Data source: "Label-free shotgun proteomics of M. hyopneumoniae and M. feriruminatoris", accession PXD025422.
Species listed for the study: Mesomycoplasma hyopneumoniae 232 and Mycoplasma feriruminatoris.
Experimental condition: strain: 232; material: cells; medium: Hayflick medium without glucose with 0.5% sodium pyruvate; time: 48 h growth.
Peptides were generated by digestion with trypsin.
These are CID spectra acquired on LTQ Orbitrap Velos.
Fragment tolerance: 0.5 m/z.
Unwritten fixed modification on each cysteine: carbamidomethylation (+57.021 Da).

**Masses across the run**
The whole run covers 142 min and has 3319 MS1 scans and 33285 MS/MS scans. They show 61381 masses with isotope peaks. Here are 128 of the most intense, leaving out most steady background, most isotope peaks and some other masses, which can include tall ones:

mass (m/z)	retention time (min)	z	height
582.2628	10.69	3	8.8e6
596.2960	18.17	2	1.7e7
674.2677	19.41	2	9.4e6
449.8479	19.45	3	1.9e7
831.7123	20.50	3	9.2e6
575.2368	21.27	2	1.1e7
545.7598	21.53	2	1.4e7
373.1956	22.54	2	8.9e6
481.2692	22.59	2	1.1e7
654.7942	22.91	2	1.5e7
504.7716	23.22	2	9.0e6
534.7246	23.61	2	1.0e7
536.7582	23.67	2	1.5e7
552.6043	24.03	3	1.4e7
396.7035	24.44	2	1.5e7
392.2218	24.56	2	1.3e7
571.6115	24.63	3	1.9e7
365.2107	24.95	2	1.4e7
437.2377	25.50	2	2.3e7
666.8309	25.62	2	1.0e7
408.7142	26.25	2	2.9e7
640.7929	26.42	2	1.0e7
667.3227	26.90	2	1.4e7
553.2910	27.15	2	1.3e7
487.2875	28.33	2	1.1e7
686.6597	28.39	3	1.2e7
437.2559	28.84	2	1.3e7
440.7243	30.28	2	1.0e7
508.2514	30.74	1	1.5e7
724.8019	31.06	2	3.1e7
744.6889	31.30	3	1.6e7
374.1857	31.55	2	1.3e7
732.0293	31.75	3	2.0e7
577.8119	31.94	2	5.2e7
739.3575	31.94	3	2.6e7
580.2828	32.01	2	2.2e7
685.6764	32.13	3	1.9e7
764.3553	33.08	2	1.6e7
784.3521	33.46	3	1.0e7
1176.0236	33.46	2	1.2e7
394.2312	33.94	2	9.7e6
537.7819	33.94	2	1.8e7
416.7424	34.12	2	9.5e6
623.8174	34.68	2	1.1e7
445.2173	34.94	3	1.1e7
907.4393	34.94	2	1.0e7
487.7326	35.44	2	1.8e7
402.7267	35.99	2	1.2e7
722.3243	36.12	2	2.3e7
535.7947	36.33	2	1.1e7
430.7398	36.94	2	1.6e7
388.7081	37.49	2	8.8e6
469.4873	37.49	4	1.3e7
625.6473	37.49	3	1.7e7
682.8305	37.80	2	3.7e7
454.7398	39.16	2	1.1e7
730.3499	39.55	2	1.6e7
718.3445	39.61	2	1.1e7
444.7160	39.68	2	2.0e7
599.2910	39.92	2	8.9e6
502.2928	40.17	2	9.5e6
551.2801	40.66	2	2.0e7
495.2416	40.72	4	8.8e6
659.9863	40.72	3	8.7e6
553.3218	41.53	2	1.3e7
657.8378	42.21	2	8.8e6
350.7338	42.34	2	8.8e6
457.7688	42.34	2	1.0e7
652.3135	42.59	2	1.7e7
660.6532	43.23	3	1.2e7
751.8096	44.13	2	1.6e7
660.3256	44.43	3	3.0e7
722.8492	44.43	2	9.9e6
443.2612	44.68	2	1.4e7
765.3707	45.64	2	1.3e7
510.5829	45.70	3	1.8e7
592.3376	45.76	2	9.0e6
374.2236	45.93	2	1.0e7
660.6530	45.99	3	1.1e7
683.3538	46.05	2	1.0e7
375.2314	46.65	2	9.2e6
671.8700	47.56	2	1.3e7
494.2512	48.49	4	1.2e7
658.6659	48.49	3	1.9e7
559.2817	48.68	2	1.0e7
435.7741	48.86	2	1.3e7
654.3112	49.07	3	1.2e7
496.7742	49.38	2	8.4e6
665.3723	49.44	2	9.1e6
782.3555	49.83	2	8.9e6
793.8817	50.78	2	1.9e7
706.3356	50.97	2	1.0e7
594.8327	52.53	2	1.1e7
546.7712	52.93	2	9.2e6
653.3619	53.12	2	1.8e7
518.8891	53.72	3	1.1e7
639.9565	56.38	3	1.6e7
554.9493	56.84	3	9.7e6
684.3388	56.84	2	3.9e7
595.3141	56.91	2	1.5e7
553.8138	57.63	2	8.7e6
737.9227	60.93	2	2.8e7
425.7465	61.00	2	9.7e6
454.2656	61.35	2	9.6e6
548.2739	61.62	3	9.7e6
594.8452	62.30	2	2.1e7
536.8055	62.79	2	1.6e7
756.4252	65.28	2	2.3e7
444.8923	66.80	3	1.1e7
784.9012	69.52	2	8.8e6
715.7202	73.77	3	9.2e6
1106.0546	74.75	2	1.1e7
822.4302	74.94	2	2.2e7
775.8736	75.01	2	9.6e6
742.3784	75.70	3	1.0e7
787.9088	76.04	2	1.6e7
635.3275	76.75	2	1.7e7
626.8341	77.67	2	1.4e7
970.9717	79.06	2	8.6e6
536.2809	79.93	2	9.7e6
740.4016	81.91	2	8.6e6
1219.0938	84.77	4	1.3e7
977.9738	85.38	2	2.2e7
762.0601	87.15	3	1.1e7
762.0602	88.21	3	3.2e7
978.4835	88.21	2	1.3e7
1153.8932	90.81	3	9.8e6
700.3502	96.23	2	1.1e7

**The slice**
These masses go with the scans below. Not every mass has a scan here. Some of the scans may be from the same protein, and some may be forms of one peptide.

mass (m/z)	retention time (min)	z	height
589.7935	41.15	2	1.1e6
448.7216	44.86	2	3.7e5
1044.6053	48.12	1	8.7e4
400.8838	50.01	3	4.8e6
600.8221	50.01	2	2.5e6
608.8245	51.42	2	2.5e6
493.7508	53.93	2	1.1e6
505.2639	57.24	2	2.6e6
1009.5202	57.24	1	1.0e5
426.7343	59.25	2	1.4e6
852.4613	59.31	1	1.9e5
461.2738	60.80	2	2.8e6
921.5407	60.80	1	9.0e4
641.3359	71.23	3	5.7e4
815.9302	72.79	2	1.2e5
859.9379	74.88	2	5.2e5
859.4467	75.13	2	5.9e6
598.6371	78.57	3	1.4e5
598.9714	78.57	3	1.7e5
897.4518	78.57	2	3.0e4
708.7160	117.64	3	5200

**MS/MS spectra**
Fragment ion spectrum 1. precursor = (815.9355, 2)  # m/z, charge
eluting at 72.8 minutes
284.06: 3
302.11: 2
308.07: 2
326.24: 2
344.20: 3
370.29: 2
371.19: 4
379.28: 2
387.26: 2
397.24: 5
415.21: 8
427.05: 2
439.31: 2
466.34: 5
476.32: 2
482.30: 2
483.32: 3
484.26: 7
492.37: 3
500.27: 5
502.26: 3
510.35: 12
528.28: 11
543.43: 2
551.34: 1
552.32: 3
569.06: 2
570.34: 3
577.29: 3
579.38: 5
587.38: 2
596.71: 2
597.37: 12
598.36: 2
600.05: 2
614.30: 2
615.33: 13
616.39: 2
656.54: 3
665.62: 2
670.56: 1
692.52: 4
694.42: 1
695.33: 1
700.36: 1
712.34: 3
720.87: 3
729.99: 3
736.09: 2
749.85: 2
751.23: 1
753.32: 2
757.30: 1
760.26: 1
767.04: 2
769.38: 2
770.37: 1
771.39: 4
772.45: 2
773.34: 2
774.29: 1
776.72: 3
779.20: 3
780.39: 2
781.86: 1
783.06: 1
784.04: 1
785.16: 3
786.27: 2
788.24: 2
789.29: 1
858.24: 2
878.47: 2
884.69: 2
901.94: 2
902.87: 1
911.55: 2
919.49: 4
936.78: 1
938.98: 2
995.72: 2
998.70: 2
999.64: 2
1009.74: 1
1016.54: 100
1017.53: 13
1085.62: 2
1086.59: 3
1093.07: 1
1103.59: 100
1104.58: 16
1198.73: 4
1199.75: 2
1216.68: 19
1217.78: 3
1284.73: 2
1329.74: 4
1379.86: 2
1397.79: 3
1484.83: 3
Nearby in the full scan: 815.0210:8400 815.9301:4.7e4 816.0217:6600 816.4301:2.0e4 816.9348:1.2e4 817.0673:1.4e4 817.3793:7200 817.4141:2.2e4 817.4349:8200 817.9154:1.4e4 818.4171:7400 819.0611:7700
Ions assigned: 577.29 (y(5)+), 919.49 (y(8)+ +IND), 1016.54 (y(9)+ +P), 1103.59 (y(10)+ +S), 552.32 (y(10)++), 1216.68 (y(11)+ +L), 1329.74 (y(12)+ +L), 729.99 (y(13)++ +E), 415.21 (b(4)+), 528.28 (b(5)+ +L), 615.33 (b(6)+ +S), 712.34 (b(7)+ +P), 1397.79 (b(13)+), 1484.83 (b(14)+ +S), 1085.62 (y(10)-H2O+), 1086.59 (y(10)-NH3+), 1198.73 (y(11)-H2O+), 284.06 (b(3)-H2O+), 397.24 (b(4)-H2O+), 510.35 (b(5)-H2O+), 597.37 (b(6)-H2O+), 587.38 (a(6)+), 598.36 (b(6)-H2O+ M+1), 616.39 (b(6)+ M+1), 1017.53 (y(9)+ M+1), 1104.58 (y(10)+ M+1), 1199.75 (y(11)-H2O+ M+1), 1217.78 (y(11)+ M+1)
Potential peptides:
#1 ATELLSPINDTELSK (near certain)
Source protein: P110 membrane protein (p110, Q600G1, Mesomycoplasma hyopneumoniae)

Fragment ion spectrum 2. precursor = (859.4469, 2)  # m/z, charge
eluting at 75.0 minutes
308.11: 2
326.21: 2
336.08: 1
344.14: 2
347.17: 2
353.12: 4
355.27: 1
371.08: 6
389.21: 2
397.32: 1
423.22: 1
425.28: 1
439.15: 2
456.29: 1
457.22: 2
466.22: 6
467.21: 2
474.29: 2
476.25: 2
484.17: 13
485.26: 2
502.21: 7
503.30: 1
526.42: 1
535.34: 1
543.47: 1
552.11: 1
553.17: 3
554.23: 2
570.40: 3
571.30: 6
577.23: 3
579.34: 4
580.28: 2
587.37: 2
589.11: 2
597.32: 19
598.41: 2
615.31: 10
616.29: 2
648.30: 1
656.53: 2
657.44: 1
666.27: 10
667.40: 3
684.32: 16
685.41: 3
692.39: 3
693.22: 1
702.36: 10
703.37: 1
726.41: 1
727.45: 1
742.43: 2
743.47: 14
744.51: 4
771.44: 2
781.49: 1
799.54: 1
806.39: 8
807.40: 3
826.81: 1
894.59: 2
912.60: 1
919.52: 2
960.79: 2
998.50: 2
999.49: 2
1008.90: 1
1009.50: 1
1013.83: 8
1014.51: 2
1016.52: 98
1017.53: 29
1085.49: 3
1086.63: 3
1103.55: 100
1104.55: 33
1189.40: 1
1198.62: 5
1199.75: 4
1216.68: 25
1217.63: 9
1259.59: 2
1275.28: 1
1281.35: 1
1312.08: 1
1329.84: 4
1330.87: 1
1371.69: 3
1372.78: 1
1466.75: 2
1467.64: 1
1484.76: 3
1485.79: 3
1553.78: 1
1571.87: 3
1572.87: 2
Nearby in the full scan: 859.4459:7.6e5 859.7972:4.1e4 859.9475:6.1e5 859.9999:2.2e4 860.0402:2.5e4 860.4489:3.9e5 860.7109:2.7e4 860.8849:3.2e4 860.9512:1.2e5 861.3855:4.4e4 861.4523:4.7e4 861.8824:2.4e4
Relative to scan 1, this peptide measures about 87.02 Da heavier. Recurring here: that scan's y(5)+, y(8)+, y(9)+, y(10)+, y(11)+ and y(12)+. Moved by the same mass: scan 1's b(4)+ to 502.21 (b(5)+ here), b(5)+ to 615.31 (b(6)+ here), b(6)+ to 702.36 (b(7)+ here), b(13)+ to 1484.76 (b(14)+ here), b(14)+ to 1571.87 (b(15)+ here).
Ions assigned: 577.23 (y(5)+), 692.39 (y(6)+ +D), 806.39 (y(7)+ +N), 919.52 (y(8)+ +I), 1016.52 (y(9)+ +P), 1103.55 (y(10)+ +S), 1216.68 (y(11)+ +L), 1329.84 (y(12)+ +L), 502.21 (b(5)+), 615.31 (b(6)+ +L), 702.36 (b(7)+ +S), 1371.69 (b(13)+), 1484.76 (b(14)+ +L), 1571.87 (b(15)+ +S), 999.49 (y(9)-NH3+), 1085.49 (y(10)-H2O+), 1086.63 (y(10)-NH3+), 1198.62 (y(11)-H2O+), 371.08 (b(4)-H2O+), 484.17 (b(5)-H2O+), 597.32 (b(6)-H2O+), 684.32 (b(7)-H2O+), 1466.75 (b(14)-H2O+), 485.26 (b(5)-H2O+ M+1), 503.30 (b(5)+ M+1), 598.41 (b(6)-H2O+ M+1), 616.29 (b(6)+ M+1), 685.41 (b(7)-H2O+ M+1), 693.22 (y(6)+ M+1), 703.37 (b(7)+ M+1), 807.40 (y(7)+ M+1), 1017.53 (y(9)+ M+1), 1104.55 (y(10)+ M+1), 1199.75 (y(11)-H2O+ M+1), 1217.63 (y(11)+ M+1), 1330.87 (y(12)+ M+1), 1372.78 (b(13)+ M+1), 1485.79 (b(14)+ M+1), 1572.87 (b(15)+ M+1)
Potential peptides:
#1 SATELLSPINDTELSK (near certain)
Source protein: P110 membrane protein (p110, Q600G1, Mesomycoplasma hyopneumoniae)

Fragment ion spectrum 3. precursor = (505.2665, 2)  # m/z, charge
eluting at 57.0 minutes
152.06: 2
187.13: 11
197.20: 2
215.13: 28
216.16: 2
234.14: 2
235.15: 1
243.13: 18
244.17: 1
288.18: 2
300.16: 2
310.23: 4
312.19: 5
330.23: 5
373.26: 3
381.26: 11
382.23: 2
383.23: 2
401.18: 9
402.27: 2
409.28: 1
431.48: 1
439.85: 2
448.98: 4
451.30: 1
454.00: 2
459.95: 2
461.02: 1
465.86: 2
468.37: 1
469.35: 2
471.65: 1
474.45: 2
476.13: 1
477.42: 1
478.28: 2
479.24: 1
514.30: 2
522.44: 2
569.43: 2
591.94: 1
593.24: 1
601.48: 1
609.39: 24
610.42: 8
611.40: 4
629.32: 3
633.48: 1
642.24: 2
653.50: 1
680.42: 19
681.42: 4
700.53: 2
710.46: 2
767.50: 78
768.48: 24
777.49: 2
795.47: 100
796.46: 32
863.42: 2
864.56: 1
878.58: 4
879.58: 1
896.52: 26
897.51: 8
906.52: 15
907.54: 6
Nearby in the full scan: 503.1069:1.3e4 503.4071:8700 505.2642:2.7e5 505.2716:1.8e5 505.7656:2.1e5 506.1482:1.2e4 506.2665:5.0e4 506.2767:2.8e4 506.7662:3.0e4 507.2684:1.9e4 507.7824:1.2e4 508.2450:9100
Ions assigned: 234.14 (y(2)+ +SK), 381.26 (y(3)+ +F), 609.39 (y(5)+ +ID), 680.42 (y(6)+ +A), 795.47 (y(7)+ +D), 896.52 (y(8)+ +T), 448.98 (y(8)++), 215.13 (b(2)+ +LT), 330.23 (b(3)+ +D), 401.18 (b(4)+ +A), 629.32 (b(6)+ +ID), 878.58 (y(8)-H2O+), 197.20 (b(2)-H2O+), 312.19 (b(3)-H2O+), 383.23 (b(4)-H2O+), 187.13 (a(2)+), 373.26 (a(4)+), 382.23 (y(3)+ M+1), 402.27 (b(4)+ M+1), 610.42 (y(5)+ M+1), 681.42 (y(6)+ M+1), 796.46 (y(7)+ M+1), 879.58 (y(8)-H2O+ M+1), 897.51 (y(8)+ M+1)
Potential peptides:
#1 LTDAIDFSK (very likely)
Source protein: P110 membrane protein (p110, Q600G1, Mesomycoplasma hyopneumoniae)

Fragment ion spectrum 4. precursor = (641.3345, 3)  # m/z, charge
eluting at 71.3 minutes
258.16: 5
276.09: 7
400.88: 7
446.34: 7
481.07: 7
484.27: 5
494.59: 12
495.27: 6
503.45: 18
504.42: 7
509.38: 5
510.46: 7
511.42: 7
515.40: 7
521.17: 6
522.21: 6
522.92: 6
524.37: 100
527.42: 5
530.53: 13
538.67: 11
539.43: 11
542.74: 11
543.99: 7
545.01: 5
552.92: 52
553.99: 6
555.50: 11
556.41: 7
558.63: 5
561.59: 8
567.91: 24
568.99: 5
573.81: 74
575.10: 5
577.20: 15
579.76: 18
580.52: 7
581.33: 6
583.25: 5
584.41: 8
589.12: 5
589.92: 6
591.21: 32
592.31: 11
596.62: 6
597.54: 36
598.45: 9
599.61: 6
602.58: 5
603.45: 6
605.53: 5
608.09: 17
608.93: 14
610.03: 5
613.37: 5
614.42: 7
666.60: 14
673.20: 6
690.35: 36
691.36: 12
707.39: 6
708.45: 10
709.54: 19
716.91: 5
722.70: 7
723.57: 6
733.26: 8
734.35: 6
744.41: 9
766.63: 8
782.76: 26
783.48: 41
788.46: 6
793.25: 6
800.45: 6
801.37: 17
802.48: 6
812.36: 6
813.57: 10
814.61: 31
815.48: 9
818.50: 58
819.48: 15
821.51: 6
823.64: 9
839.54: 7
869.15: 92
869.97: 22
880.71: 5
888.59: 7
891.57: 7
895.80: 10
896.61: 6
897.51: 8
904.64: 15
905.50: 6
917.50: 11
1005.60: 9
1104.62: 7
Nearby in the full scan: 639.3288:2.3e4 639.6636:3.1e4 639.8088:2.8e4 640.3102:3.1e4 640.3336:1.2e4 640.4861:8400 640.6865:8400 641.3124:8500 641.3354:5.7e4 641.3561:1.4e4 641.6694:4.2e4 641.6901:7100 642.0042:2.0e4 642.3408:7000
Ions assigned: 591.21 (y(5)+), 690.35 (y(6)+ +V), 818.50 (y(7)+ +Q), 917.50 (y(8)+ +V), 589.92 (y(10)++ +FN), 788.46 (y(13)++ +HLF), 897.51 (y(15)++ +FA), 276.09 (b(2)+ +KF), 484.27 (b(4)+ +AH), 597.54 (b(5)+ +L), 744.41 (b(6)+ +F), 891.57 (b(7)+ +F), 1005.60 (b(8)+ +N), 503.45 (b(8)++), 1104.62 (b(9)+ +V), 552.92 (b(9)++), 666.60 (b(11)++ +QV), 800.45 (y(7)-H2O+), 801.37 (y(7)-NH3+), 258.16 (b(2)-H2O+), 608.09 (b(10)-H2O++), 592.31 (y(5)+ M+1), 598.45 (b(5)+ M+1), 691.36 (y(6)+ M+1), 802.48 (y(7)-NH3+ M+1), 819.48 (y(7)+ M+1)
Potential peptides:
#1 KFAHLFFNVQVNDNTK (near certain)
Source protein: P110 membrane protein (p110, Q600G1, Mesomycoplasma hyopneumoniae)

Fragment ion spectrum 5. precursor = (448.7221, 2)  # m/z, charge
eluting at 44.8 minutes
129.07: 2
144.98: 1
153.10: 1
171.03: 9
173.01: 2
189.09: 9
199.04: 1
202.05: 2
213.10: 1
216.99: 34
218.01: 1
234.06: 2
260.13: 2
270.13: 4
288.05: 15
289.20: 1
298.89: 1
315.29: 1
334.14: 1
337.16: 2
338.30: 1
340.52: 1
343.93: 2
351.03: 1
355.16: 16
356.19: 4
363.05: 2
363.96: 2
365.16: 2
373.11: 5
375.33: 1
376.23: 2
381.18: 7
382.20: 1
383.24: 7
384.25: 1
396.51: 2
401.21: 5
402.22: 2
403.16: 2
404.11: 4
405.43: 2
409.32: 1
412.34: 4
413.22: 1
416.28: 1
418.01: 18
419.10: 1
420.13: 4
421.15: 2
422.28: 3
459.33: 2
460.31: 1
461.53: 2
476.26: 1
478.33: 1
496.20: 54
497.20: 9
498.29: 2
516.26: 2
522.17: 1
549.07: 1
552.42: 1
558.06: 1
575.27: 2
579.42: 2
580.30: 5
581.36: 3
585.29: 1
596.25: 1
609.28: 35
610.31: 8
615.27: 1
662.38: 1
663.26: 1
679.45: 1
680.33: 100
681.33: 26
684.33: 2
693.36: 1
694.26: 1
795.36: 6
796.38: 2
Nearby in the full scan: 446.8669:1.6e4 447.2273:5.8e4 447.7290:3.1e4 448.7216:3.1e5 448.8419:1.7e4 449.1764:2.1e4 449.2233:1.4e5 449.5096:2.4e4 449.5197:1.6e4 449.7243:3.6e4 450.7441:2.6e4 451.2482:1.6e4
Against scan 3, the neutral mass is about 113.09 Da lighter. The peaks in common include scan 3's y(2)+, y(3)+, y(5)+, y(6)+ and y(7)+. Moved by the same mass: scan 3's b(3)+ to 216.99 (b(2)+ here), b(4)+ to 288.05 (b(3)+ here), b(6)+ to 516.26 (b(5)+ here).
Ions assigned: 234.06 (y(2)+ +SK), 381.18 (y(3)+ +F), 496.20 (y(4)+ +D), 609.28 (y(5)+ +I), 680.33 (y(6)+ +A), 795.36 (y(7)+ +D), 216.99 (b(2)+ +TD), 288.05 (b(3)+ +A), 401.21 (b(4)+ +I), 516.26 (b(5)+ +D), 270.13 (b(3)-H2O+), 383.24 (b(4)-H2O+), 189.09 (a(2)+), 382.20 (y(3)+ M+1), 384.25 (b(4)-H2O+ M+1), 497.20 (y(4)+ M+1), 610.31 (y(5)+ M+1), 681.33 (y(6)+ M+1), 796.38 (y(7)+ M+1)
Potential peptides:
#1 TDAIDFSK (near certain)
Source protein: P110 membrane protein (p110, Q600G1, Mesomycoplasma hyopneumoniae)

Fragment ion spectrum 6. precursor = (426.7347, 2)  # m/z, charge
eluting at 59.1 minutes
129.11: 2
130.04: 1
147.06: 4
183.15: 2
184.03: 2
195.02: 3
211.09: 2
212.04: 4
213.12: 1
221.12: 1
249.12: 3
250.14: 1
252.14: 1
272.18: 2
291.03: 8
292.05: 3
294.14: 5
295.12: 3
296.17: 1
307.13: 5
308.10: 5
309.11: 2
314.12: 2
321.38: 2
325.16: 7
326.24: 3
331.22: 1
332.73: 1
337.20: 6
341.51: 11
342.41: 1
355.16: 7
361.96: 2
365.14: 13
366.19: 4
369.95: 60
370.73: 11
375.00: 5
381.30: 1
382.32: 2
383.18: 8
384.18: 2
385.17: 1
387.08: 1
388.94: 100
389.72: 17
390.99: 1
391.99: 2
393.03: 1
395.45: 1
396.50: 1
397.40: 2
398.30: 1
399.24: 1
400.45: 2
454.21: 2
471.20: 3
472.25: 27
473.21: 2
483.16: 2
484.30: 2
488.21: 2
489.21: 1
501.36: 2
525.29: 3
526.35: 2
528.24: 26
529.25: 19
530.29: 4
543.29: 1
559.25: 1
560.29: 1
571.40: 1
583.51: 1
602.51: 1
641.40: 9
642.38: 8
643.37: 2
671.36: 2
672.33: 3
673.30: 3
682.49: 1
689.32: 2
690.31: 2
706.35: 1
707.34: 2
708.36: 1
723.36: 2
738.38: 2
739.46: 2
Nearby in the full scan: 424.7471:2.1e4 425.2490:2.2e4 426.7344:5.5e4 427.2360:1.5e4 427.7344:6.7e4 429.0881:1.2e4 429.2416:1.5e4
Ions assigned: 147.06 (y(1)+ +K), 294.14 (y(2)+ +F), 365.14 (y(3)+ +A), 528.24 (y(4)+ +Y), 641.40 (y(5)+ +L), 738.38 (y(6)+ +P), 369.95 (y(6)++), 212.04 (b(2)+ +NP), 325.16 (b(3)+ +L), 488.21 (b(4)+ +Y), 129.11 (y(1)-H2O+), 195.02 (b(2)-NH3+), 307.13 (b(3)-H2O+), 308.10 (b(3)-NH3+), 471.20 (b(4)-NH3+), 689.32 (b(6)-NH3+), 184.03 (a(2)+), 366.19 (y(3)+ M+1)
Potential peptides:
#1 NPLYAFK (near certain)
Source protein: P110 membrane protein (p110, Q600G1, Mesomycoplasma hyopneumoniae)

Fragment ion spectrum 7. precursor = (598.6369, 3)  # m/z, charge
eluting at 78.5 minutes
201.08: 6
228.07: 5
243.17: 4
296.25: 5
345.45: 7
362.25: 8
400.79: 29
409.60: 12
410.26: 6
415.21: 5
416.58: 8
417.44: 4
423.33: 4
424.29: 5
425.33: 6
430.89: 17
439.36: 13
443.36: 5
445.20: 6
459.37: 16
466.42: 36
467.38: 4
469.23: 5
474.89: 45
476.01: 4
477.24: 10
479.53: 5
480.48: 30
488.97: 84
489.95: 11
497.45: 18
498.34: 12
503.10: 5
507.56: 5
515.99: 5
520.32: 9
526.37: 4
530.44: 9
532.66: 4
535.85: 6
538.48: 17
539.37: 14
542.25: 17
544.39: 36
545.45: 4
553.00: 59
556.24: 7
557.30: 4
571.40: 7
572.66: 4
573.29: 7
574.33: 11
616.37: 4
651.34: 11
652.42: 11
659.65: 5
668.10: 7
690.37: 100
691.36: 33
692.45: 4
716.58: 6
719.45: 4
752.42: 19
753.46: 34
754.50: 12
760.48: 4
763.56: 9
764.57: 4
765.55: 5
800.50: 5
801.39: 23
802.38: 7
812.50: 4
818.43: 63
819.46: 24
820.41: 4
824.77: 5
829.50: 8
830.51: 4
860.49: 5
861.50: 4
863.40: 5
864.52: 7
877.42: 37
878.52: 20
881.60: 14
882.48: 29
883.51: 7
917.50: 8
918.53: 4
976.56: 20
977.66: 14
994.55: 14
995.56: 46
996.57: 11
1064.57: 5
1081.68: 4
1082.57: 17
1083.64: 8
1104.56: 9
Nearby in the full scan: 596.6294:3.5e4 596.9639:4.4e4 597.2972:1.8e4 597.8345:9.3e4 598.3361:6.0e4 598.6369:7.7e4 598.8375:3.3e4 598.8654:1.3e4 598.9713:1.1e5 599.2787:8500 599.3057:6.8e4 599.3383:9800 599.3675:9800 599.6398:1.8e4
Relative to scan 4, the neutral mass is about 128.09 Da lighter. Shared peaks include scan 4's y(6)+, y(7)+ and y(8)+. Shifted by that mass, divided by the ion's charge: scan 4's b(5)+ to 469.23 (b(4)+ here), b(6)+ to 616.37 (b(5)+ here), b(7)+ to 763.56 (b(6)+ here), b(8)+ to 877.42 (b(7)+ here), b(8)++ to 439.36 (b(7)++ here).
Ions assigned: 362.25 (y(3)+ +NTK), 477.24 (y(4)+ +D), 690.37 (y(6)+ +VN), 818.43 (y(7)+ +Q), 409.60 (y(7)++), 917.50 (y(8)+ +V), 459.37 (y(8)++), 469.23 (b(4)+), 616.37 (b(5)+ +F), 763.56 (b(6)+ +F), 877.42 (b(7)+ +N), 439.36 (b(7)++), 976.56 (b(8)+ +V), 488.97 (b(8)++), 1104.56 (b(9)+ +Q), 553.00 (b(9)++), 573.29 (y(5)-H2O+), 574.33 (y(5)-NH3+), 400.79 (y(7)-H2O++), 201.08 (b(2)-H2O+), 691.36 (y(6)+ M+1), 764.57 (b(6)+ M+1), 819.46 (y(7)+ M+1), 878.52 (b(7)+ M+1), 918.53 (y(8)+ M+1), 977.66 (b(8)+ M+1)
Potential peptides:
#1 FAHLFFNVQVNDNTK (near certain)
Source protein: P110 membrane protein (p110, Q600G1, Mesomycoplasma hyopneumoniae)

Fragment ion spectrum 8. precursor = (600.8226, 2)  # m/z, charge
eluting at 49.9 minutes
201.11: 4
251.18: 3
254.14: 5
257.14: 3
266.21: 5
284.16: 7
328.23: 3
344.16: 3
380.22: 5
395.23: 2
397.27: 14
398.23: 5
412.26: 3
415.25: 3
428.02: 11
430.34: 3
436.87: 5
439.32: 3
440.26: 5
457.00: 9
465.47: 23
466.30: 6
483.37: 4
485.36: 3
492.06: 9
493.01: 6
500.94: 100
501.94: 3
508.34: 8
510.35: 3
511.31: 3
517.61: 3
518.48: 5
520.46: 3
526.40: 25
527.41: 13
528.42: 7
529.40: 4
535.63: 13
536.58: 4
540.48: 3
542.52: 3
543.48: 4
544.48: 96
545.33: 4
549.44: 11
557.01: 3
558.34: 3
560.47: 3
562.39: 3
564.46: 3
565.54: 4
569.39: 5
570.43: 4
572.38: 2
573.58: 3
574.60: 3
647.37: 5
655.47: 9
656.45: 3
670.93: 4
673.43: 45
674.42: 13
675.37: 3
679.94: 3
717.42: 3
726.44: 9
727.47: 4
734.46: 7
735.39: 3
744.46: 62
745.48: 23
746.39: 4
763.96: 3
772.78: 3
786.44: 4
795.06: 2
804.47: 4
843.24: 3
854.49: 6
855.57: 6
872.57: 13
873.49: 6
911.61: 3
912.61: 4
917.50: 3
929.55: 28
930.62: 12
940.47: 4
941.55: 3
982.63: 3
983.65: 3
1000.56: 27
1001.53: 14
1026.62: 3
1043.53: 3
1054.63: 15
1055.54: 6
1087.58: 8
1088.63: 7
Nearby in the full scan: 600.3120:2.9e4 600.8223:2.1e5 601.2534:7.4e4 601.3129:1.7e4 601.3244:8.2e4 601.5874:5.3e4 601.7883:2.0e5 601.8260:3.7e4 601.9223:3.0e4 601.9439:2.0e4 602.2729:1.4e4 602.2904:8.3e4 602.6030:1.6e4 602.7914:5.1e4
Ions assigned: 284.16 (y(2)+ +HK), 397.27 (y(3)+ +L), 526.40 (y(4)+ +E), 673.43 (y(5)+ +F), 744.46 (y(6)+ +A), 872.57 (y(7)+ +Q), 929.55 (y(8)+ +G), 465.47 (y(8)++), 1000.56 (y(9)+ +A), 500.94 (y(9)++), 1087.58 (y(10)+ +S), 544.48 (y(10)++), 201.11 (b(2)+ +IS), 804.47 (b(8)+), 917.50 (b(9)+ +L), 1054.63 (b(10)+ +H), 266.21 (y(2)-H2O+), 508.34 (y(4)-H2O+), 655.47 (y(5)-H2O+), 726.44 (y(6)-H2O+), 854.49 (y(7)-H2O+), 428.02 (y(7)-H2O++), 911.61 (y(8)-H2O+), 982.63 (y(9)-H2O+), 492.06 (y(9)-H2O++), 254.14 (b(3)-H2O+), 439.32 (b(5)-H2O+), 440.26 (b(5)-NH3+), 510.35 (b(6)-H2O+), 786.44 (b(8)-H2O+), 398.23 (y(3)+ M+1), 674.42 (y(5)+ M+1), 745.48 (y(6)+ M+1), 873.49 (y(7)+ M+1), 930.62 (y(8)+ M+1), 1001.53 (y(9)+ M+1), 1055.54 (b(10)+ M+1), 1088.63 (y(10)+ M+1)
Potential peptides:
#1 ISAGQAFELHK (near certain)
Source protein: P110 membrane protein (p110, Q600G1, Mesomycoplasma hyopneumoniae)

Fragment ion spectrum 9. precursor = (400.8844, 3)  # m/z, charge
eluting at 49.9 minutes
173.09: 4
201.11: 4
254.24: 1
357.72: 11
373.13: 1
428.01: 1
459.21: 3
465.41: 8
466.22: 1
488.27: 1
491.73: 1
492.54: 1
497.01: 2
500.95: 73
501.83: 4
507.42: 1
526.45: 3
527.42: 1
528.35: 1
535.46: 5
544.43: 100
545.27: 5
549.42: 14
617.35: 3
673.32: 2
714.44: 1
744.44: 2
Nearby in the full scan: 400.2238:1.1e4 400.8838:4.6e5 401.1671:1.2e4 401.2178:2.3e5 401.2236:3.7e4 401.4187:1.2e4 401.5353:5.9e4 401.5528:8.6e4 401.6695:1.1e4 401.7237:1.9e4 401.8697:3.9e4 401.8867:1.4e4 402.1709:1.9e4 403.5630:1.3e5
Same neutral mass as scan 8, in a different charge state and at about the same time. Shared peaks include scan 8's b(2)+, y(4)+, y(6)+, y(8)++, y(9)++ and y(10)++.
Ions assigned: 526.45 (y(4)+), 744.44 (y(6)+ +AF), 465.41 (y(8)++ +GQ), 500.95 (y(9)++ +A), 544.43 (y(10)++ +S), 201.11 (b(2)+ +IS), 528.35 (b(6)+), 459.21 (b(9)++ +FEL), 535.46 (y(10)-H2O++), 173.09 (a(2)+), 527.42 (y(4)+ M+1)
Potential peptides:
#1 ISAGQAFELHK (near certain)
Source protein: P110 membrane protein (p110, Q600G1, Mesomycoplasma hyopneumoniae)

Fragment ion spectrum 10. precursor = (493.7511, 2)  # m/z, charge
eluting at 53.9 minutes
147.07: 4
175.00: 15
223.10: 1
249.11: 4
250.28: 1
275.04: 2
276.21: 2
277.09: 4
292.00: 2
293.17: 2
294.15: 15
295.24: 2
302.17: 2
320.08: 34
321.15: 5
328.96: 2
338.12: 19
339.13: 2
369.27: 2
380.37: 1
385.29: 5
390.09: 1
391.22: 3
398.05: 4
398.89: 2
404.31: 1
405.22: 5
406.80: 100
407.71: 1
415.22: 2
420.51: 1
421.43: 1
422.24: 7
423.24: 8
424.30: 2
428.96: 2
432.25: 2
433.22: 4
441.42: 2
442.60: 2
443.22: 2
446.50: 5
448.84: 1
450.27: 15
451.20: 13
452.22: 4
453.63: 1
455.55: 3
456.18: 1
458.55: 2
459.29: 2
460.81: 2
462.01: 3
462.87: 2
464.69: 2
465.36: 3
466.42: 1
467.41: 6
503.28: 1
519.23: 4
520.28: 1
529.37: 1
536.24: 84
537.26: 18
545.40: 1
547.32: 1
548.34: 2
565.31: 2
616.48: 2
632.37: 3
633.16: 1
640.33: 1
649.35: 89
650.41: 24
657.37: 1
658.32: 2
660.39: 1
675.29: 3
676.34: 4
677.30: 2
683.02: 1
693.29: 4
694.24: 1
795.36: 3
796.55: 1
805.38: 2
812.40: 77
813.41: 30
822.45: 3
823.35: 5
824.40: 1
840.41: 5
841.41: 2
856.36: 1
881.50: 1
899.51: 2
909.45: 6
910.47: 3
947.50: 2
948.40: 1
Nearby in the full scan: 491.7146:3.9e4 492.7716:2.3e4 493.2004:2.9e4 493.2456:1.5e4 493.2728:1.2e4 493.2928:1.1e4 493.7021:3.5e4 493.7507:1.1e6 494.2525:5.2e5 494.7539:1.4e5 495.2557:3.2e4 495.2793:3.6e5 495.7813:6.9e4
Ions assigned: 294.15 (y(2)+ +FK), 422.24 (y(3)+ +Q), 536.24 (y(4)+ +N), 649.35 (y(5)+ +L), 812.40 (y(6)+ +Y), 406.80 (y(6)++), 450.27 (y(7)++ +S), 175.00 (b(2)+ +SS), 338.12 (b(3)+ +Y), 451.20 (b(4)+ +L), 693.29 (b(6)+ +NQ), 840.41 (b(7)+ +F), 277.09 (y(2)-NH3+), 405.22 (y(3)-NH3+), 519.23 (y(4)-NH3+), 632.37 (y(5)-NH3+), 795.36 (y(6)-NH3+), 320.08 (b(3)-H2O+), 433.22 (b(4)-H2O+), 675.29 (b(6)-H2O+), 676.34 (b(6)-NH3+), 822.45 (b(7)-H2O+), 823.35 (b(7)-NH3+), 423.24 (a(4)+), 452.22 (b(4)+ M+1), 520.28 (y(4)-NH3+ M+1), 537.26 (y(4)+ M+1), 650.41 (y(5)+ M+1), 677.30 (b(6)-NH3+ M+1), 694.24 (b(6)+ M+1), 796.55 (y(6)-NH3+ M+1), 813.41 (y(6)+ M+1), 824.40 (b(7)-NH3+ M+1), 841.41 (b(7)+ M+1)
Potential peptides:
#1 SSYLNQFK (near certain)
Source protein: P110 membrane protein (p110, Q600G1, Mesomycoplasma hyopneumoniae)

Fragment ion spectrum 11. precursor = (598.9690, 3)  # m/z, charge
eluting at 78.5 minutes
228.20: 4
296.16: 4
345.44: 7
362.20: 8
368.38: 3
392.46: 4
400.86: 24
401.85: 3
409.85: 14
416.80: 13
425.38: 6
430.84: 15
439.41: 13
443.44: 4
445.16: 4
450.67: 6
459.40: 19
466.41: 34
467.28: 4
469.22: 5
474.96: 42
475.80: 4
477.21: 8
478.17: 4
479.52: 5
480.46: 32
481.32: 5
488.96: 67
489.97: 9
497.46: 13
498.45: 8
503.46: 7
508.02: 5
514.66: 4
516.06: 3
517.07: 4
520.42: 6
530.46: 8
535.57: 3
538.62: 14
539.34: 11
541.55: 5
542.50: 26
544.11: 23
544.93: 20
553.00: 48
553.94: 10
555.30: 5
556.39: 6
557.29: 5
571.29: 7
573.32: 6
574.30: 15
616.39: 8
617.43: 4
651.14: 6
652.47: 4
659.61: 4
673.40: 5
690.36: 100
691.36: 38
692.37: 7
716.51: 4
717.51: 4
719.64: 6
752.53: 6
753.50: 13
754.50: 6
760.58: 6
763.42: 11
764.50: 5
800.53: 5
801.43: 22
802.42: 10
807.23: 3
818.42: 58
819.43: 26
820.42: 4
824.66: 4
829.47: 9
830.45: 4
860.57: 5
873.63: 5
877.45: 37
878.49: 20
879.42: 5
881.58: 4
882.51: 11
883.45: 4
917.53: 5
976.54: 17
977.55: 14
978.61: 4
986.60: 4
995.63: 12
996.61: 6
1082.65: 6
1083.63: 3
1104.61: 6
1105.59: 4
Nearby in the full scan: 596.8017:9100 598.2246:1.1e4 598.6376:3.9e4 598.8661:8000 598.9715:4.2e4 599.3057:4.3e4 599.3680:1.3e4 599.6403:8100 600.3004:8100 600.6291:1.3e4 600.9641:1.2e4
Ions assigned: 362.20 (y(3)+ +NTK), 477.21 (y(4)+ +D), 690.36 (y(6)+ +VN), 818.42 (y(7)+ +Q), 409.85 (y(7)++), 917.53 (y(8)+ +V), 459.40 (y(8)++), 469.22 (b(4)+), 616.39 (b(5)+ +F), 763.42 (b(6)+ +F), 877.45 (b(7)+ +N), 439.41 (b(7)++), 976.54 (b(8)+ +V), 488.96 (b(8)++), 1104.61 (b(9)+ +Q), 553.00 (b(9)++), 573.32 (y(5)-H2O+), 574.30 (y(5)-NH3+), 801.43 (y(7)-NH3+), 400.86 (y(7)-H2O++), 617.43 (b(5)+ M+1), 691.36 (y(6)+ M+1), 764.50 (b(6)+ M+1), 802.42 (y(7)-NH3+ M+1), 819.43 (y(7)+ M+1), 878.49 (b(7)+ M+1), 1105.59 (b(9)+ M+1)
Potential peptides:
#1 FAHLFFNVQVNDNTK at M+1 (very likely)
Source protein: P110 membrane protein (p110, Q600G1, Mesomycoplasma hyopneumoniae)

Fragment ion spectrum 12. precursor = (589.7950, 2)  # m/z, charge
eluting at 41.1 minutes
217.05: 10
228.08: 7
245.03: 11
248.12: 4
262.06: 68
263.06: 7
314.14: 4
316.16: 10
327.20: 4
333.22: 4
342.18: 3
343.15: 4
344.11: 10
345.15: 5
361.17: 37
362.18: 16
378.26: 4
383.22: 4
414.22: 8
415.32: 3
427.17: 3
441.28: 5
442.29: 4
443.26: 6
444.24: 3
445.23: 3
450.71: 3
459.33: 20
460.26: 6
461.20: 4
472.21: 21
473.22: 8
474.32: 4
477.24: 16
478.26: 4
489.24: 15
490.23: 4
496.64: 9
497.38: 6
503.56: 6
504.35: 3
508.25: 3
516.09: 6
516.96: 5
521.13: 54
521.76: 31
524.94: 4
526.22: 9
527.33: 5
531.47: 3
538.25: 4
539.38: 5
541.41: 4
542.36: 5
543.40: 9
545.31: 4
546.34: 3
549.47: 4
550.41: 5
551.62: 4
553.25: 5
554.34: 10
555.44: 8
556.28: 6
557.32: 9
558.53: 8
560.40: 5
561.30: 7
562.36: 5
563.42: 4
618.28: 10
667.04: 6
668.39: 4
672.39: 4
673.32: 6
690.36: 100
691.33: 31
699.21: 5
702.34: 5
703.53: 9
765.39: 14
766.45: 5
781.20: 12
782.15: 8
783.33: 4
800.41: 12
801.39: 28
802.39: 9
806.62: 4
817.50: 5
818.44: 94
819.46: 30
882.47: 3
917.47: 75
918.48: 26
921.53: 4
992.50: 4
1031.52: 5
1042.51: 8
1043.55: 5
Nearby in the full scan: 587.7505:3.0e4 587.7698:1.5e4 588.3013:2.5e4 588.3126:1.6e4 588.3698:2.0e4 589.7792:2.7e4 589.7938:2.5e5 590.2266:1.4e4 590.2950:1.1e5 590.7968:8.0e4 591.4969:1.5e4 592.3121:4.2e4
Compared with scan 7, the neutral mass is about 615.31 Da lighter. The peaks in common include that scan's y(3)+, y(4)+, y(6)+, y(7)+, y(8)+ and y(8)++. Shifted by that mass: scan 7's b(7)+ to 262.06 (b(2)+ here), b(8)+ to 361.17 (b(3)+ here), b(9)+ to 489.24 (b(4)+ here).
Ions assigned: 248.12 (y(2)+ +TK), 362.18 (y(3)+ +N), 477.24 (y(4)+ +D), 690.36 (y(6)+ +VN), 818.44 (y(7)+ +Q), 917.47 (y(8)+ +V), 459.33 (y(8)++), 1031.52 (y(9)+ +N), 262.06 (b(2)+ +FN), 361.17 (b(3)+ +V), 489.24 (b(4)+ +Q), 702.34 (b(6)+ +VN), 817.50 (b(7)+ +D), 672.39 (y(6)-H2O+), 673.32 (y(6)-NH3+), 801.39 (y(7)-NH3+), 245.03 (b(2)-NH3+), 343.15 (b(3)-H2O+), 472.21 (b(4)-NH3+), 333.22 (a(3)+), 344.11 (b(3)-NH3+ or y(3)-H2O+), 800.41 (b(7)-NH3+ or y(7)-H2O+), 473.22 (b(4)-NH3+ M+1), 478.26 (y(4)+ M+1), 490.23 (b(4)+ M+1), 691.33 (y(6)+ M+1), 802.39 (y(7)-NH3+ M+1), 819.46 (y(7)+ M+1), 918.48 (y(8)+ M+1)
Potential peptides:
#1 FNVQVNDNTK (near certain)
Source protein: P110 membrane protein (p110, Q600G1, Mesomycoplasma hyopneumoniae)

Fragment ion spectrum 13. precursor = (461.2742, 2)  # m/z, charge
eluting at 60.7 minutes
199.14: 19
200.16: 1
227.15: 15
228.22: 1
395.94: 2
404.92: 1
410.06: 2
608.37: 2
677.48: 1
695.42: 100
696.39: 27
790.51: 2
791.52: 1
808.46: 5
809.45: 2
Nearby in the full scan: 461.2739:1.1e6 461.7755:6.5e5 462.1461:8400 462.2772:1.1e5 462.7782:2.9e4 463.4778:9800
Ions assigned: 608.37 (y(5)+), 695.42 (y(6)+ +S), 808.46 (y(7)+ +I), 227.15 (b(2)+ +II), 790.51 (y(7)-H2O+), 410.06 (b(4)-H2O+), 199.14 (a(2)+), 696.39 (y(6)+ M+1), 809.45 (y(7)+ M+1)
Potential peptides:
#1 IISNFSLK (very likely)
Source protein: P110 membrane protein (p110, Q600G1, Mesomycoplasma hyopneumoniae)

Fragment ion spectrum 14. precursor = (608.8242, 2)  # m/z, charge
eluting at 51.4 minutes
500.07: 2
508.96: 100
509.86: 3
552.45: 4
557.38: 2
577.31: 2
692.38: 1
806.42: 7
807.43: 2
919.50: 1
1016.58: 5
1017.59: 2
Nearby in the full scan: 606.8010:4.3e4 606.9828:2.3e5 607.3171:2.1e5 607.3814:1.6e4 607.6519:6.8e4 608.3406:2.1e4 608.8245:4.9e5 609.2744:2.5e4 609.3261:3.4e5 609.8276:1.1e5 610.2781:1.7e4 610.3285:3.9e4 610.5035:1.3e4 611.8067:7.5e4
Against scan 1, the neutral mass is about 414.22 Da lighter. The peaks in common include scan 1's y(5)+, y(8)+, y(9)+ and y(10)++.
Ions assigned: 577.31 (y(5)+), 692.38 (y(6)+ +D), 806.42 (y(7)+ +N), 919.50 (y(8)+ +I), 1016.58 (y(9)+ +P), 508.96 (y(9)++), 552.45 (y(10)++ +S), 807.43 (y(7)+ M+1), 1017.59 (y(9)+ M+1)
Potential peptides:
#1 LSPINDTELSK (near certain)
Source protein: P110 membrane protein (p110, Q600G1, Mesomycoplasma hyopneumoniae)

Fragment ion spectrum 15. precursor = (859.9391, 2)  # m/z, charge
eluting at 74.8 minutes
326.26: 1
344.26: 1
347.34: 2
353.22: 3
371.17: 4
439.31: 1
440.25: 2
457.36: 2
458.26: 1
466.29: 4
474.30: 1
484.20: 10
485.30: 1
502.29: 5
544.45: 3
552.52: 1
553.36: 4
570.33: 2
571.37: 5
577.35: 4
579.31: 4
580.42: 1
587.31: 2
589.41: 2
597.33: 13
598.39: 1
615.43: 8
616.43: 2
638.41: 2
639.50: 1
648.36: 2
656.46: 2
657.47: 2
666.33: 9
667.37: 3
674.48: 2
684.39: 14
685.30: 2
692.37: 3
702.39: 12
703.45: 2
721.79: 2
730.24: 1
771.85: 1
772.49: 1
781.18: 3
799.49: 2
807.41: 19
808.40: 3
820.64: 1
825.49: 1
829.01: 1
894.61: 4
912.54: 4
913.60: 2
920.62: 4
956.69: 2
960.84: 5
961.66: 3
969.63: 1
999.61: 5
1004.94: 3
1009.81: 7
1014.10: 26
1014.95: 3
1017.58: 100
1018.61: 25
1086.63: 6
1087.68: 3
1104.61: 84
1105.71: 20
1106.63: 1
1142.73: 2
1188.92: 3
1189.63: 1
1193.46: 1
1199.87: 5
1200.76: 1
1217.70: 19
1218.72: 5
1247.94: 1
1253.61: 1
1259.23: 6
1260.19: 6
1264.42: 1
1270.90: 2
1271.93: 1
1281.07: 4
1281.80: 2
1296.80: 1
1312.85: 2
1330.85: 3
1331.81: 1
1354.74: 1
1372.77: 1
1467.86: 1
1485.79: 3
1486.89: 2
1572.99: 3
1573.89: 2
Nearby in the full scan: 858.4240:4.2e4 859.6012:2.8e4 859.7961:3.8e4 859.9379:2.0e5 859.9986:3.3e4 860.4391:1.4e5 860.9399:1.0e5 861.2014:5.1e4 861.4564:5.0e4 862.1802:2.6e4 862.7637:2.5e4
Relative to scan 2, the neutral mass is about 0.98 Da heavier. Shared peaks include scan 2's b(5)+, b(6)+, b(7)+, y(5)+ and y(6)+.
Ions assigned: 577.35 (y(5)+), 692.37 (y(6)+ +D), 807.41 (y(7)+ +N[+0.9840]), 920.62 (y(8)+ +I), 1017.58 (y(9)+ +P), 1104.61 (y(10)+ +S), 1217.70 (y(11)+ +L), 1330.85 (y(12)+ +L), 666.33 (y(12)++), 781.18 (y(14)++ +TE), 502.29 (b(5)+), 615.43 (b(6)+ +L), 702.39 (b(7)+ +S), 912.54 (b(9)+ +PI), 1485.79 (b(14)+), 1086.63 (y(10)-H2O+), 371.17 (b(4)-H2O+), 484.20 (b(5)-H2O+), 597.33 (b(6)-H2O+), 684.39 (b(7)-H2O+), 894.61 (b(9)-H2O+), 485.30 (b(5)-H2O+ M+1), 598.39 (b(6)-H2O+ M+1), 616.43 (b(6)+ M+1), 685.30 (b(7)-H2O+ M+1), 703.45 (b(7)+ M+1), 808.40 (y(7)+ M+1), 913.60 (b(9)+ M+1), 1018.61 (y(9)+ M+1), 1087.68 (y(10)-H2O+ M+1), 1105.71 (y(10)+ M+1), 1218.72 (y(11)+ M+1), 1331.81 (y(12)+ M+1), 1486.89 (b(14)+ M+1)
Potential peptides:
#1 SATELLSPIN[+0.9840]DTELSK (near certain)
Source protein: P110 membrane protein (p110, Q600G1, Mesomycoplasma hyopneumoniae)

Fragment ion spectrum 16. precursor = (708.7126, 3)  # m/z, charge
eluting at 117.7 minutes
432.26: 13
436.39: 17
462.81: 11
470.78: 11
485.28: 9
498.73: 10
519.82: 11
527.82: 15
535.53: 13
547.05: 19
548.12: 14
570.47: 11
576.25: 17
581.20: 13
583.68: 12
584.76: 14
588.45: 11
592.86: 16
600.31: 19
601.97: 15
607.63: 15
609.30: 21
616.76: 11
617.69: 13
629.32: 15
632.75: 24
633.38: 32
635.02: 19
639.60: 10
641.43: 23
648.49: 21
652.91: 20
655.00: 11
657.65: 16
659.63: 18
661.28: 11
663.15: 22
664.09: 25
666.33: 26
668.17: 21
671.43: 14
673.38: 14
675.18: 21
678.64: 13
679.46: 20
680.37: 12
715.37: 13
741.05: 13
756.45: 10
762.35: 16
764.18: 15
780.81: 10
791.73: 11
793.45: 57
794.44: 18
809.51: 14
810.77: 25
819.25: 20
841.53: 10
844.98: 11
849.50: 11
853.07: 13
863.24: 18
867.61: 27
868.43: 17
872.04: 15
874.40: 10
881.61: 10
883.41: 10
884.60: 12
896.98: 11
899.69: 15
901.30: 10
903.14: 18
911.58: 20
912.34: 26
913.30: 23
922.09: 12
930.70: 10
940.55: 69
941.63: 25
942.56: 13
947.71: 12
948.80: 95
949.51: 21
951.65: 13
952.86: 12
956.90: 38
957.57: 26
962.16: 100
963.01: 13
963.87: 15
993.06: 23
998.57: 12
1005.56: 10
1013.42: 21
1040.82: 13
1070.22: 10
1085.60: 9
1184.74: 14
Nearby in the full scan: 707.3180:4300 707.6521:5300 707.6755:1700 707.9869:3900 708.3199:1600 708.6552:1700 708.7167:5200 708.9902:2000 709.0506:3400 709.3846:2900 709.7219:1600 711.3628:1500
Ions assigned: 432.26 (y(4)+), 793.45 (y(7)+ +VFD), 940.55 (y(8)+ +F), 863.24 (y(15)++), 948.80 (y(17)++ +GN), 600.31 (b(6)+), 756.45 (b(7)+ +R), 1085.60 (b(10)+ +N[+0.9840]LT), 1184.74 (b(11)+ +V), 592.86 (b(11)++), 666.33 (b(12)++ +F), 794.44 (y(7)+ M+1), 941.63 (y(8)+ M+1)
Potential peptides:
#1 VEGNSIRN[+0.9840]LTVFVFDAITK (likely)
#2 VEGN[+0.9840]SIRNLTVFVFDAITK (long shot)
Source protein: P110 membrane protein (p110, Q600G1, Mesomycoplasma hyopneumoniae)

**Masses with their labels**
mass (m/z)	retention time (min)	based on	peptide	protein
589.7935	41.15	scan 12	FNVQVNDNTK	p110
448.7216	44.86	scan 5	TDAIDFSK	p110
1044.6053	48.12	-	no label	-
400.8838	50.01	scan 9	ISAGQAFELHK	p110
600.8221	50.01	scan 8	ISAGQAFELHK	p110
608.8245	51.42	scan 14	LSPINDTELSK	p110
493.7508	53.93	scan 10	SSYLNQFK	p110
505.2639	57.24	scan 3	LTDAIDFSK	p110
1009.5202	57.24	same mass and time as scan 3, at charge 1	LTDAIDFSK	p110
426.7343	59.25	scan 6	NPLYAFK	p110
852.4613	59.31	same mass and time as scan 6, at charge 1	NPLYAFK	p110
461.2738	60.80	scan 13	IISNFSLK	p110
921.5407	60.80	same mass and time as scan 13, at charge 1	IISNFSLK	p110
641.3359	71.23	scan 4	KFAHLFFNVQVNDNTK	p110
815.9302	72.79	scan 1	ATELLSPINDTELSK	p110
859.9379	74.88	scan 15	SATELLSPIN[+0.9840]DTELSK	p110
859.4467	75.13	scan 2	SATELLSPINDTELSK	p110
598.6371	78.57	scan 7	FAHLFFNVQVNDNTK	p110
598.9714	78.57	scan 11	FAHLFFNVQVNDNTK at M+1	p110
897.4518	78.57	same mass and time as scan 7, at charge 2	FAHLFFNVQVNDNTK	p110
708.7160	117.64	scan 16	VEGNSIRN[+0.9840]LTVFVFDAITK (site uncertain)	p110

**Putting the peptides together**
- Scans 1, 2, 3, 4, 5, 6, 7, 8, 9, 10, 11, 12, 13, 14, 15 and 16: 13 peptides of P110 membrane protein (p110, Q600G1, Mesomycoplasma hyopneumoniae). These scans cover residues 36-43, 47-70, 76-102 and 106-140 of its 1410 residues.